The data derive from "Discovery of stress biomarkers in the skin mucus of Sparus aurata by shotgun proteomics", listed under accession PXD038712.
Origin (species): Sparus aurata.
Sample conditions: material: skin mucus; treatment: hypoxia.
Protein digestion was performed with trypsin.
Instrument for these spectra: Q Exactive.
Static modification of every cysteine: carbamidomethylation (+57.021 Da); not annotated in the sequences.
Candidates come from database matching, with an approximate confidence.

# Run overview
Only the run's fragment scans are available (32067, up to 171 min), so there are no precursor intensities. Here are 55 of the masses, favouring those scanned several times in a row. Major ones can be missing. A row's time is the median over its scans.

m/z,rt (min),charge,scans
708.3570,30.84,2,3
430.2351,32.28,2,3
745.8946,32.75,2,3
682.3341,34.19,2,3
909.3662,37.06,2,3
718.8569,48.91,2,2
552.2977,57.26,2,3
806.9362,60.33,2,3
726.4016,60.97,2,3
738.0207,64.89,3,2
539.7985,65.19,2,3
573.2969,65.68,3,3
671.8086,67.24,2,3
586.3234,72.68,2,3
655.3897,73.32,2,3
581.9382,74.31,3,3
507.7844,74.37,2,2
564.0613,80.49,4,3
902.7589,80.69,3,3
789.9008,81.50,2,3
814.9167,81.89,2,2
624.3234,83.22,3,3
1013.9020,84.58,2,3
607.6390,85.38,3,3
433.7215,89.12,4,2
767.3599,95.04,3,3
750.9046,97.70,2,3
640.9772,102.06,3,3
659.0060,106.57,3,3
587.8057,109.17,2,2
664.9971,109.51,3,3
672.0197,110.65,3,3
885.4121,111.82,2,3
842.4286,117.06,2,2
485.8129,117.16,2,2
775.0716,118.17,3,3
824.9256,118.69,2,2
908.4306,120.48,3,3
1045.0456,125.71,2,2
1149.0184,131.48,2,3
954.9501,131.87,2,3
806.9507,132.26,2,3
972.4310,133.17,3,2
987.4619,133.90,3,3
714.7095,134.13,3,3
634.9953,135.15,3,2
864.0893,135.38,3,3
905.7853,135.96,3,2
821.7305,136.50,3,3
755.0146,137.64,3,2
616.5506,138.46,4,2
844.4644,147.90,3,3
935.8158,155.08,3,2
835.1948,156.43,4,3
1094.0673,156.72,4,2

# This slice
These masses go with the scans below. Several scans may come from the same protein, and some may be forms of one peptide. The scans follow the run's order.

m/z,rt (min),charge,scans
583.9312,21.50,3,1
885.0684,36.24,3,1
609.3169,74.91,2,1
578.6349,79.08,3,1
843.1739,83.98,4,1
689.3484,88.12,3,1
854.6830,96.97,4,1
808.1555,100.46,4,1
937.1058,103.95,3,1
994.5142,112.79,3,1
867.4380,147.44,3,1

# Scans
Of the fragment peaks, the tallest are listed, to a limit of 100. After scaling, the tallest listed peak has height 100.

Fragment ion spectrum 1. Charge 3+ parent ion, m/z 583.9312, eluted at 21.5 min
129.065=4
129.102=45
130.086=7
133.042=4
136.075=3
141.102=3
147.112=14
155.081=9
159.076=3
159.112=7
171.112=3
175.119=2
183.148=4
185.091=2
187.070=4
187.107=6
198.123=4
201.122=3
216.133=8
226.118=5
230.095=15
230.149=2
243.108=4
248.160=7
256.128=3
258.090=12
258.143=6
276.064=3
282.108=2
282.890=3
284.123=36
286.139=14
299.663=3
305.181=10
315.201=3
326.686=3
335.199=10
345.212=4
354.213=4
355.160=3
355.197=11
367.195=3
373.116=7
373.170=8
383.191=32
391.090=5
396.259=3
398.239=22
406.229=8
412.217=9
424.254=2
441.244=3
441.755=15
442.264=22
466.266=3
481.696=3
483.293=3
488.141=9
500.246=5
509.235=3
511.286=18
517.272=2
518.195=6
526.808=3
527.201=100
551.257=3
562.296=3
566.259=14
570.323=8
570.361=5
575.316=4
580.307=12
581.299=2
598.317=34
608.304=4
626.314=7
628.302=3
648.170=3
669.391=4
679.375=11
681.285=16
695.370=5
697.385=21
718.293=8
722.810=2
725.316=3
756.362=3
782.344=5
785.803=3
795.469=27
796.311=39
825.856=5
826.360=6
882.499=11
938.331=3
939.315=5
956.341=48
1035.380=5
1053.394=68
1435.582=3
Annotation:
147.112,y1
248.160,y2
305.181,y3
406.229,y4
566.259,y5
681.285,y6
796.311,y7
956.341,y8
1053.394,y9
527.201,y9++
1435.582,y13
718.293,y13++
782.344,y14++
825.856,y15++
187.107,b2
315.201,b3
598.317,b6
299.663,b6++
697.385,b7
129.102,y1-H2O
130.086,y1-NH3
230.149,y2-H2O
938.331,y8-H2O
939.315,y8-NH3
1035.380,y9-H2O
518.195,y9-H2O++
580.307,b6-H2O
679.375,b7-H2O
159.112,a2
570.323,a6
669.391,a7
155.081,internal-PG
159.076,internal-TG
187.070,internal-GE
198.123,internal-SK-H2O
216.133,internal-SK
230.095,internal-PC-CO
258.090,internal-PC
276.064,internal-CD
284.123,internal-PGE
286.139,internal-GEV
373.116,internal-PCD
383.191,internal-PGEV
391.090,internal-CDD
412.217,internal-KPGE
488.141,internal-PCDD
648.170,internal-PCDDC
133.042,imm. C(cam)
826.360,y15++ 13C
Sequences that fit:
* VSKPGEVPCDDCTGTK: secure
From: E3 ubiquitin-protein ligase TRIM39-like (LOC115586077, A0A671UEK1)

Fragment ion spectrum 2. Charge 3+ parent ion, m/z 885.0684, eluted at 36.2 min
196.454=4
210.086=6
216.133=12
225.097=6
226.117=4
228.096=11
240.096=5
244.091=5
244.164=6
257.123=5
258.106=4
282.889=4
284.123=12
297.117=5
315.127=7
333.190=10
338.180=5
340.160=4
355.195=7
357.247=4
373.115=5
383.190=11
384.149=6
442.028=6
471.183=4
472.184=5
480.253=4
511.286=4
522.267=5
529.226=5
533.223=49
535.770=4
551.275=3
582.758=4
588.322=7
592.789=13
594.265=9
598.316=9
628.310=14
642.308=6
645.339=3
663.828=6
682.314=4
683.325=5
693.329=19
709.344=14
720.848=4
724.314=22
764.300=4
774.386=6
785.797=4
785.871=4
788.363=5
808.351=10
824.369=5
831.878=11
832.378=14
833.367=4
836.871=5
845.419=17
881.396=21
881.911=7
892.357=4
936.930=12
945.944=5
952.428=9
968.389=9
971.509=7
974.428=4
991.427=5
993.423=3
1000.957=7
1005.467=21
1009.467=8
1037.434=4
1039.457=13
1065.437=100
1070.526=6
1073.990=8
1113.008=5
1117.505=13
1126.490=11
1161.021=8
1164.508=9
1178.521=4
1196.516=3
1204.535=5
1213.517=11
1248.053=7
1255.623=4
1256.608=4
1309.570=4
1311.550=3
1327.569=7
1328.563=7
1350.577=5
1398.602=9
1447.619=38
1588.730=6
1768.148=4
Annotation:
333.190,y3
594.265,y5
693.329,y6
808.351,y7
968.389,y8
1065.437,y9
533.223,y9++
1164.508,y10
582.758,y10++
1350.577,y12
1447.619,y13
724.314,y13++
788.363,y14++
831.878,y15++
1009.467,y18++
1073.990,y19++
1117.505,y20++
1161.021,y21++
1204.535,y22++
1248.053,y23++
764.300,b8
892.357,b9
991.427,b10
1588.730,b16
936.930,y17-NH3++
1000.957,y18-NH3++
228.096,b3-H2O
315.127,b4-H2O
785.871,b16-H2O++
216.133,internal-SK
240.096,internal-EQ-H2O
257.123,internal-QQ
258.106,internal-EQ
284.123,internal-PGE
373.115,internal-PCD
383.190,internal-PGEV
472.184,internal-VPCD
832.378,y15++ 13C
Sequences that fit:
* ASSSSSEQQVSKPGEVPCDVCTGTR: secure
From: a variant or close relative of E3 ubiquitin-protein ligase TRIM39-like (LOC115586077, A0A671UEK1)

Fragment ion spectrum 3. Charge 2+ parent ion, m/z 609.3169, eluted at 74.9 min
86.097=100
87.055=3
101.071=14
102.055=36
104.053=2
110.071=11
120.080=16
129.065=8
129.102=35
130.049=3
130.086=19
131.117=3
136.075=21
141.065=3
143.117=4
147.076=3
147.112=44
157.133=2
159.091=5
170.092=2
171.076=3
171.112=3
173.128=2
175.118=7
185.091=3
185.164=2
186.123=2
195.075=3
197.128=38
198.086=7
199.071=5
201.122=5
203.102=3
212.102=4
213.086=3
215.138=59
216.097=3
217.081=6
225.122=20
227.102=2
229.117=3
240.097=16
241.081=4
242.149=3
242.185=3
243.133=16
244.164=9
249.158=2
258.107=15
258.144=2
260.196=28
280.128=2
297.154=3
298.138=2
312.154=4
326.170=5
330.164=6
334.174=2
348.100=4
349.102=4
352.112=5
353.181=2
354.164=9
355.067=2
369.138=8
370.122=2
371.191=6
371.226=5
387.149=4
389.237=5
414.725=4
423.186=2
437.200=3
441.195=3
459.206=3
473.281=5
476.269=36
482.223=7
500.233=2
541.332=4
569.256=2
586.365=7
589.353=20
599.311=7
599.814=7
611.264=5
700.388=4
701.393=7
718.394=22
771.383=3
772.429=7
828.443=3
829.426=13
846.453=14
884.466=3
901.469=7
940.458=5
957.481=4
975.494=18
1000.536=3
Annotation:
147.112,y1
260.196,y2
389.237,y3
476.269,y4
589.353,y5
718.394,y6
846.453,y7
975.494,y8
243.133,b2
500.233,b4
129.102,y1-H2O
130.086,y1-NH3
242.185,y2-H2O
371.226,y3-H2O
700.388,y6-H2O
828.443,y7-H2O
829.426,y7-NH3
414.725,y7-H2O++
957.481,y8-H2O
225.122,b2-H2O
354.164,b3-H2O
482.223,b4-H2O
611.264,b5-H2O
102.055,a1
215.138,a2
173.128,internal-IS-CO
199.071,internal-SE-H2O
201.122,internal-IS
217.081,internal-SE
240.097,internal-EQ-H2O
258.107,internal-EQ
312.154,internal-EIS-H2O
330.164,internal-EIS
353.181,internal-LEQ-H2O
369.138,internal-EQE-H2O
371.191,internal-LEQ
387.149,internal-EQE
459.206,internal-EISE
86.097,imm. L/I
101.071,imm. Q
Sequences that fit:
* ELEQEISELK: secure
From: a variant or close relative of E3 ubiquitin-protein ligase TRIM39-like (LOC115586077, A0A671UEK1)

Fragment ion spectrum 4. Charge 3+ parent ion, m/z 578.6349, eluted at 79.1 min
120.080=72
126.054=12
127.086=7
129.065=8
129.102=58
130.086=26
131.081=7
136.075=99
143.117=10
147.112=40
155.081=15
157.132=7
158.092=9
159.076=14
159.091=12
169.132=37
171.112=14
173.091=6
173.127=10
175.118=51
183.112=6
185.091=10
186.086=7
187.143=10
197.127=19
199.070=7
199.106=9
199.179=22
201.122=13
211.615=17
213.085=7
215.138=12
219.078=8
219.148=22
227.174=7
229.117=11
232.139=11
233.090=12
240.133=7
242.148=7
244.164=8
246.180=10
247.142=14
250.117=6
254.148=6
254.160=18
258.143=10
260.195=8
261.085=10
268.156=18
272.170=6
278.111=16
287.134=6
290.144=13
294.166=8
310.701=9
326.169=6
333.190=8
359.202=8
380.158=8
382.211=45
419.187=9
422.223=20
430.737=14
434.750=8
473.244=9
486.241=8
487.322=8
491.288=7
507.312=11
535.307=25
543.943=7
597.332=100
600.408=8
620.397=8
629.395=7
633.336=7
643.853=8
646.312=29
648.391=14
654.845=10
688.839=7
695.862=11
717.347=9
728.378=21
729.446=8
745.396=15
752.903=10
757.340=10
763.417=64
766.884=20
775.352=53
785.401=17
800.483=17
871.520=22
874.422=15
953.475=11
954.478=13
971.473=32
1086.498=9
Annotation:
175.118,y1
290.144,y2
419.187,y3
646.312,y5
775.352,y6
874.422,y7
971.473,y8
486.241,y8++
1086.498,y9
294.166,b2
422.223,b3
211.615,b3++
535.307,b4
268.156,b4++
648.391,b5
763.417,b6
382.211,b6++
430.737,b7++
158.092,y1-NH3
757.340,y6-H2O
507.312,a4
620.397,a5
326.169,internal-IDP
Sequences that fit:
* RHQLIDPVENLEDR: secure
From: E3 ubiquitin-protein ligase TRIM39-like (LOC115586077, A0A671UEK1)

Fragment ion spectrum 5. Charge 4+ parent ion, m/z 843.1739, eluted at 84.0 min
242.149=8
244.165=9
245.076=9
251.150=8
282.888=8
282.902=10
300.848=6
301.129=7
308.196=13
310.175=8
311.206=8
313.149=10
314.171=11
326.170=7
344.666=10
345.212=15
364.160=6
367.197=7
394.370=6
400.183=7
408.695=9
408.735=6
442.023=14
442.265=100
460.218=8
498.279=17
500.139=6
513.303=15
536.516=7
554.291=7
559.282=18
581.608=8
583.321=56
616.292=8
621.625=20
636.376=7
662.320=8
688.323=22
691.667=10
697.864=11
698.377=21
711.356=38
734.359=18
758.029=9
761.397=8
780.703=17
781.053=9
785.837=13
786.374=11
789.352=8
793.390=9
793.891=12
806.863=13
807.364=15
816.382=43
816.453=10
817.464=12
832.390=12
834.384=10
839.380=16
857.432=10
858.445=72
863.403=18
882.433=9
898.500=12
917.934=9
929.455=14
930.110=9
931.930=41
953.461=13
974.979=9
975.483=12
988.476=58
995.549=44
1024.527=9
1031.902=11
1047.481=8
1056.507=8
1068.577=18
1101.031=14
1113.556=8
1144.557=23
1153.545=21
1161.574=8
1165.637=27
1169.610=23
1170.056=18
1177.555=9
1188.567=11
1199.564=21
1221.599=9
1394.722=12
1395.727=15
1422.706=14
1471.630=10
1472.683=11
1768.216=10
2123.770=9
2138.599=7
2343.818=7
Annotation:
345.212,y3
442.265,y4
513.303,y5
698.377,y7
898.500,y9
995.549,y10
498.279,y10++
1169.610,y12
1394.722,y14
697.864,y14++
1113.556,y21++
460.218,b4
559.282,b5
688.323,b6
344.666,b6++
816.382,b7
408.695,b7++
1144.557,b10
616.292,b11++
806.863,b14++
863.403,b15++
931.930,b16++
621.625,b16+++
988.476,b17++
691.667,b18+++
1101.031,b19++
734.359,b19+++
400.183,b7-NH3++
242.149,internal-QL
245.076,internal-ED
251.150,internal-HL
313.149,internal-PQS
367.197,internal-APPT
554.291,internal-PSLNAA
807.364,b14++ 13C
1395.727,y14 13C
Sequences that fit:
* RSSEVEQLSQSEDHLHLPQSSPSLNAAPPTK: secure
From: a variant or close relative of E3 ubiquitin-protein ligase TRIM39-like (LOC115586077, A0A671UEK1)

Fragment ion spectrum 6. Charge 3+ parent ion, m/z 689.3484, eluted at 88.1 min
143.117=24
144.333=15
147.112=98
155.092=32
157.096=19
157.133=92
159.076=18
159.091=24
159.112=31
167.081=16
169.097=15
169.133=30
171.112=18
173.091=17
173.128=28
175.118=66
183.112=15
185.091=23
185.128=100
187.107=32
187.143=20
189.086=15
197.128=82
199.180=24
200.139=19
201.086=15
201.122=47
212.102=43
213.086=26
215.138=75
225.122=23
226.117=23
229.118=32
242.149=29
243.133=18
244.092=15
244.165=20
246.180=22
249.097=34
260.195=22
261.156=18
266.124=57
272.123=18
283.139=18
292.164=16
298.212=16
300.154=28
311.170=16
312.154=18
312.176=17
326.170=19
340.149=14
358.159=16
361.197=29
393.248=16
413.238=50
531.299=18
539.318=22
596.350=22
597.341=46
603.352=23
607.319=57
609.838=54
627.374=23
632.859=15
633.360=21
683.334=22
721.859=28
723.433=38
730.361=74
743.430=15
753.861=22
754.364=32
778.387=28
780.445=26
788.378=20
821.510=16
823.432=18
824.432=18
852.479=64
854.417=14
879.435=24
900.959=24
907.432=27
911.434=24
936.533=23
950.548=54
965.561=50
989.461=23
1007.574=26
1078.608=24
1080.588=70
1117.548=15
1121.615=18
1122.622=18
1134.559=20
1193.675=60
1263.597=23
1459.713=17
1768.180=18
Annotation:
147.112,y1
778.387,y6
907.432,y7
1134.559,y9
1263.597,y10
1459.713,y12
730.361,y12++
900.959,y15++
266.124,b2
607.319,b5
249.097,b2-NH3
361.197,b3-H2O
Sequences that fit:
* HQLIDPVENLEDRVCTK: probable
From: a variant or close relative of E3 ubiquitin-protein ligase TRIM39-like (LOC115586077, A0A671UEK1)

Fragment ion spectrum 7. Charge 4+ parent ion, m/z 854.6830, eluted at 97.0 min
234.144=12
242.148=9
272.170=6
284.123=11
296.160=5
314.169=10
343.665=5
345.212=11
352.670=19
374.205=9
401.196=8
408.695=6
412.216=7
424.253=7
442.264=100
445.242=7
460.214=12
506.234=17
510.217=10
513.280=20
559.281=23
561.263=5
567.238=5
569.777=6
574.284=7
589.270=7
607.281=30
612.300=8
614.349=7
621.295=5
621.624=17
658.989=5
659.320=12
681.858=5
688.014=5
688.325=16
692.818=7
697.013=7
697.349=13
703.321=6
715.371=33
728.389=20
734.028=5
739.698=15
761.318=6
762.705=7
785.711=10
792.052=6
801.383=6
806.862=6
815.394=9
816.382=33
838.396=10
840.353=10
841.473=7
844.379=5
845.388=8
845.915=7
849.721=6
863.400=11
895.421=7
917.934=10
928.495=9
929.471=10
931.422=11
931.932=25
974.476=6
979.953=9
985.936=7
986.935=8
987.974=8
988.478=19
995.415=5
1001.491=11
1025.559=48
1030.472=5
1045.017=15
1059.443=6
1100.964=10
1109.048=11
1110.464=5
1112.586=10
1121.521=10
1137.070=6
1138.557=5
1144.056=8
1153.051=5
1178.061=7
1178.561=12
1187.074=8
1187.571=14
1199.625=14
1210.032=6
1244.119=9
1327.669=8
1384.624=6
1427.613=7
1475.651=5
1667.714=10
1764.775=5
Annotation:
345.212,y3
442.264,y4
614.349,y6
728.389,y7
841.473,y8
1025.559,y10
513.280,y10++
1112.586,y11
1199.625,y12
1327.669,y13
1244.119,y23++
460.214,b4
559.281,b5
688.325,b6
816.382,b7
408.695,b7++
929.471,b8
1475.651,b13
806.862,b14++
863.400,b15++
931.932,b16++
621.624,b16+++
988.478,b17++
659.320,b17+++
1045.017,b18++
697.013,b18+++
1109.048,b19++
739.698,b19+++
424.253,y4-H2O
979.953,b17-NH3++
1144.056,b20-NH3++
1187.074,b21-H2O++
1187.571,b21-NH3++
242.148,internal-QL
296.160,internal-PPT
412.216,internal-PSLN
697.349,b18+++ 13C
Sequences that fit:
* RSSEVEQLSQSEDHLHLLQSSPSLNTAPPTK: secure
From: a variant or close relative of E3 ubiquitin-protein ligase TRIM39-like (LOC115586077, A0A671UEK1)

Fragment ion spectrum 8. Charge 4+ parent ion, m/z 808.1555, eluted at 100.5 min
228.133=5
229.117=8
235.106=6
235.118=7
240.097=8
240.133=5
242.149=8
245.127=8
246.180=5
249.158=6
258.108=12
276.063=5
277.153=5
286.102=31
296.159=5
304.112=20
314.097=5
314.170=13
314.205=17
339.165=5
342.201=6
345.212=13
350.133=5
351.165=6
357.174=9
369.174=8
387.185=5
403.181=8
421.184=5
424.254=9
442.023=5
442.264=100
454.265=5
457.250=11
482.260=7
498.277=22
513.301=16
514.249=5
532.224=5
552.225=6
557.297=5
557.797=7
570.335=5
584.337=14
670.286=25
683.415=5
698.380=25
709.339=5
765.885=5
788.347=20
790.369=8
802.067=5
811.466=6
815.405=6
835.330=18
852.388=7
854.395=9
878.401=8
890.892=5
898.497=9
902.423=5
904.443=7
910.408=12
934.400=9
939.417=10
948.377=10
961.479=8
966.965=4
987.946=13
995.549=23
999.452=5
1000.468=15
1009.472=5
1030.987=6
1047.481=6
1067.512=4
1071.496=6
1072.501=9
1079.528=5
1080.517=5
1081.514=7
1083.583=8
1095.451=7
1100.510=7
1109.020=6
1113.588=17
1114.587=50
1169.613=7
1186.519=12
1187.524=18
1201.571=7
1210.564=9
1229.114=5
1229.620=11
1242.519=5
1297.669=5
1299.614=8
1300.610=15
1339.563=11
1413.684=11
Annotation:
345.212,y3
442.264,y4
513.301,y5
584.337,y6
698.380,y7
811.466,y8
898.497,y9
995.549,y10
498.277,y10++
1169.613,y12
1297.669,y13
1229.114,y23++
304.112,b3
403.181,b4
532.224,b5
966.965,b17++
1030.987,b18++
424.254,y4-H2O
286.102,b3-H2O
1186.519,b11-H2O
1109.020,b20-H2O++
240.133,internal-AAP
296.159,internal-PPT
339.165,internal-VEQ-H2O
357.174,internal-VEQ
1229.620,y23++ 13C
Sequences that fit:
* SSEVEQLSQSEDHLHLLQSSPSLNAAPPTK: probable
From: a variant or close relative of E3 ubiquitin-protein ligase TRIM39-like (LOC115586077, A0A671UEK1)

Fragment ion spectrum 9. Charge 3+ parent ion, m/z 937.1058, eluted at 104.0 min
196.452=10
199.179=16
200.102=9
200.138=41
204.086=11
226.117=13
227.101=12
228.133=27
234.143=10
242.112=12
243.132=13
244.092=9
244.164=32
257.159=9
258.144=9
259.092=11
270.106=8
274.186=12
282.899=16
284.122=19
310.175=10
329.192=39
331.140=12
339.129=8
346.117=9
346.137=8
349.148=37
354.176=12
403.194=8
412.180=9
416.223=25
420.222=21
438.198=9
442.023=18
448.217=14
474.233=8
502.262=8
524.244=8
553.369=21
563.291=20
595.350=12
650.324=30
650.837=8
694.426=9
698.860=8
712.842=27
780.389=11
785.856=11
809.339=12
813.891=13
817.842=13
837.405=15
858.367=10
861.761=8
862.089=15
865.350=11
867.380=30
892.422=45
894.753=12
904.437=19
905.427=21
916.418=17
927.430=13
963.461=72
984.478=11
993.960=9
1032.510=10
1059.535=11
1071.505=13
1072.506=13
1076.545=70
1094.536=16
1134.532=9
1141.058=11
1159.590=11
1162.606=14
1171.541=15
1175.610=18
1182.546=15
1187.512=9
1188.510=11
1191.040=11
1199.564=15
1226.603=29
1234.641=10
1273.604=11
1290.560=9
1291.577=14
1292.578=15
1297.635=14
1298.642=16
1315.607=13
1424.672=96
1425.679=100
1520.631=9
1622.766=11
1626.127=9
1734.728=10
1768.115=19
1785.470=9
Annotation:
329.192,y3
416.223,y4
563.291,y5
650.324,y6
892.422,y8
963.461,y9
1076.545,y10
1175.610,y11
1291.577,y23++
228.133,b2
1520.631,b13
817.842,b14++
867.380,b15++
200.102,y4-NH3++
438.198,y8-NH3++
412.180,b4-H2O
858.367,b15-H2O++
200.138,a2
242.112,internal-SPG
346.117,internal-CAN
Sequences that fit:
* NLSDNPERFDTCANVLANQSFSPGR: probable
From: a variant or close relative of E3 ubiquitin-protein ligase TRIM39-like (LOC115586077, A0A671UEK1)

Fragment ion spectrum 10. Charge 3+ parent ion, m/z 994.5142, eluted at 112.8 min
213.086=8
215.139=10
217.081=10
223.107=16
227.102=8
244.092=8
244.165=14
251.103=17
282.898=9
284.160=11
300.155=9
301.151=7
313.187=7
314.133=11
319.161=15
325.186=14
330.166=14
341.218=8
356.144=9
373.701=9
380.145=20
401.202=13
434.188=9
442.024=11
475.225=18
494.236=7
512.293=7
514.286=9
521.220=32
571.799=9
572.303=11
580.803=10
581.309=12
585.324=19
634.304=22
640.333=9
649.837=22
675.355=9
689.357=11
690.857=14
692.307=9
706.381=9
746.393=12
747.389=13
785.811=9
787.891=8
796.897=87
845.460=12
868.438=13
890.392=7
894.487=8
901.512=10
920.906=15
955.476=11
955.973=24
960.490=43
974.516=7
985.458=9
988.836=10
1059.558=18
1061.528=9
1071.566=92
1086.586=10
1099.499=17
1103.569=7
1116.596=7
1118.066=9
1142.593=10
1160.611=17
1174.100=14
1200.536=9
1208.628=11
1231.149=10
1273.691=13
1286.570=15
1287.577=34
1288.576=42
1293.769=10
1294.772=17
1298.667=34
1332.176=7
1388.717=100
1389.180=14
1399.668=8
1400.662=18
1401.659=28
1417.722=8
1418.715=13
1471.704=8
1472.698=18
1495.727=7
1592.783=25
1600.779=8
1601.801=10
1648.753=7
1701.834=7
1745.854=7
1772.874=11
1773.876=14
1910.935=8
Annotation:
319.161,y3
434.188,y4
521.220,y5
634.304,y6
747.389,y7
974.516,y9
1071.566,y10
1208.628,y11
640.333,y12++
690.857,y13++
1495.727,y14
1592.783,y15
796.897,y15++
1118.066,y21++
512.293,b4
675.355,b5
746.393,b6
373.701,b6++
845.460,b7
960.490,b8
1059.558,b9
1160.611,b10
580.803,b10++
1273.691,b11
1388.717,b12
1600.779,b14
1701.834,b15
1772.874,b16
955.476,b17++
1174.100,b21++
1389.180,b25++
301.151,y3-H2O
787.891,y15-H2O++
1142.593,b10-H2O
571.799,b10-H2O++
213.086,internal-DP
215.139,internal-TL
217.081,internal-DT
314.133,internal-PDT
325.186,internal-PNL
330.166,internal-TLD
341.218,internal-NLI
572.303,b10-H2O++ 13C
581.309,b10++ 13C
955.973,b17++ 13C
1773.876,b16 13C
Sequences that fit:
* RVQQYAVDVTLDPDTAHPNLILSDDGK selected as M+1: probable
From: a variant or close relative of E3 ubiquitin-protein ligase TRIM39-like (LOC115586077, A0A671UEK1)

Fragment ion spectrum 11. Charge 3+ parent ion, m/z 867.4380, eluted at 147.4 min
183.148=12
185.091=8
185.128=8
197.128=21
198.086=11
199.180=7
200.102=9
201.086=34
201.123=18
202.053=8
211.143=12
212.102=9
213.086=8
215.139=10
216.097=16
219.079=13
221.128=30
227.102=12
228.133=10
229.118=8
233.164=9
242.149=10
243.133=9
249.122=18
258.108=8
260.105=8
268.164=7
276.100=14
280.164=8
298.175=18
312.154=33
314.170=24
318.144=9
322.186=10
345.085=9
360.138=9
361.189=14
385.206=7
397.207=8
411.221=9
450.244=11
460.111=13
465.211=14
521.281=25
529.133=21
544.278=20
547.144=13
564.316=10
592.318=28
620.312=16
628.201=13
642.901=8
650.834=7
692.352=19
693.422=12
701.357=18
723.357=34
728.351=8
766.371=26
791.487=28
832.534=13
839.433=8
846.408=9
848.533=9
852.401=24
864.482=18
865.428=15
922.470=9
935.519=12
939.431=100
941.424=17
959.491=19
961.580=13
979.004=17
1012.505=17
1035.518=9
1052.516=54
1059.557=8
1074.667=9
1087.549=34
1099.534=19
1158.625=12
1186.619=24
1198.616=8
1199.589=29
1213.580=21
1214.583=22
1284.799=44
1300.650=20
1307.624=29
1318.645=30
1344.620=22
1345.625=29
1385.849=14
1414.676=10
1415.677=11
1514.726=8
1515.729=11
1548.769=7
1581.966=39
Annotation:
322.186,y2
450.244,y3
521.281,y4
592.318,y5
723.357,y6
852.401,y7
939.431,y8
1052.516,y9
1199.589,y10
1414.676,y12
249.122,b2
620.312,b5
846.408,b7
959.491,b8
1087.549,b9
544.278,b9++
1186.619,b10
1300.650,b11
650.834,b11++
701.357,b12++
1548.769,b13
1213.580,b21++
692.352,b12-H2O++
766.371,b13-NH3++
221.128,a2
1059.557,a9
1158.625,a10
1415.677,y12 13C
Sequences that fit:
* TFNTRPELQVNTFISEMAAQFR: secure
From: a variant or close relative of E3 ubiquitin-protein ligase TRIM39-like (LOC115586077, A0A671UEK1)

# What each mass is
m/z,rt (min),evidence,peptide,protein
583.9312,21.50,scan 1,VSKPGEVPCDDCTGTK,E3 ubiquitin-protein ligase TRIM39-like (A0A671UEK1)
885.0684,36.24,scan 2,ASSSSSEQQVSKPGEVPCDVCTGTR,a variant or close relative of E3 ubiquitin-protein ligase TRIM39-like (A0A671UEK1)
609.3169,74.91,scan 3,ELEQEISELK,a variant or close relative of E3 ubiquitin-protein ligase TRIM39-like (A0A671UEK1)
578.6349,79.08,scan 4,RHQLIDPVENLEDR,E3 ubiquitin-protein ligase TRIM39-like (A0A671UEK1)
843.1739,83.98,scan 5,RSSEVEQLSQSEDHLHLPQSSPSLNAAPPTK,a variant or close relative of E3 ubiquitin-protein ligase TRIM39-like (A0A671UEK1)
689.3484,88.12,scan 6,HQLIDPVENLEDRVCTK,a variant or close relative of E3 ubiquitin-protein ligase TRIM39-like (A0A671UEK1)
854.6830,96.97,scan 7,RSSEVEQLSQSEDHLHLLQSSPSLNTAPPTK,a variant or close relative of E3 ubiquitin-protein ligase TRIM39-like (A0A671UEK1)
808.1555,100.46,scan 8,SSEVEQLSQSEDHLHLLQSSPSLNAAPPTK,a variant or close relative of E3 ubiquitin-protein ligase TRIM39-like (A0A671UEK1)
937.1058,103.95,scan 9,NLSDNPERFDTCANVLANQSFSPGR,a variant or close relative of E3 ubiquitin-protein ligase TRIM39-like (A0A671UEK1)
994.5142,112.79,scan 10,RVQQYAVDVTLDPDTAHPNLILSDDGK selected as M+1,a variant or close relative of E3 ubiquitin-protein ligase TRIM39-like (A0A671UEK1)
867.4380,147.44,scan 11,TFNTRPELQVNTFISEMAAQFR,a variant or close relative of E3 ubiquitin-protein ligase TRIM39-like (A0A671UEK1)

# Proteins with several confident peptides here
- Scans 1, 2, 3, 4, 5, 6, 7, 8, 9, 10 and 11: 11 peptides of E3 ubiquitin-protein ligase TRIM39-like (LOC115586077, A0A671UEK1) or of its close relatives.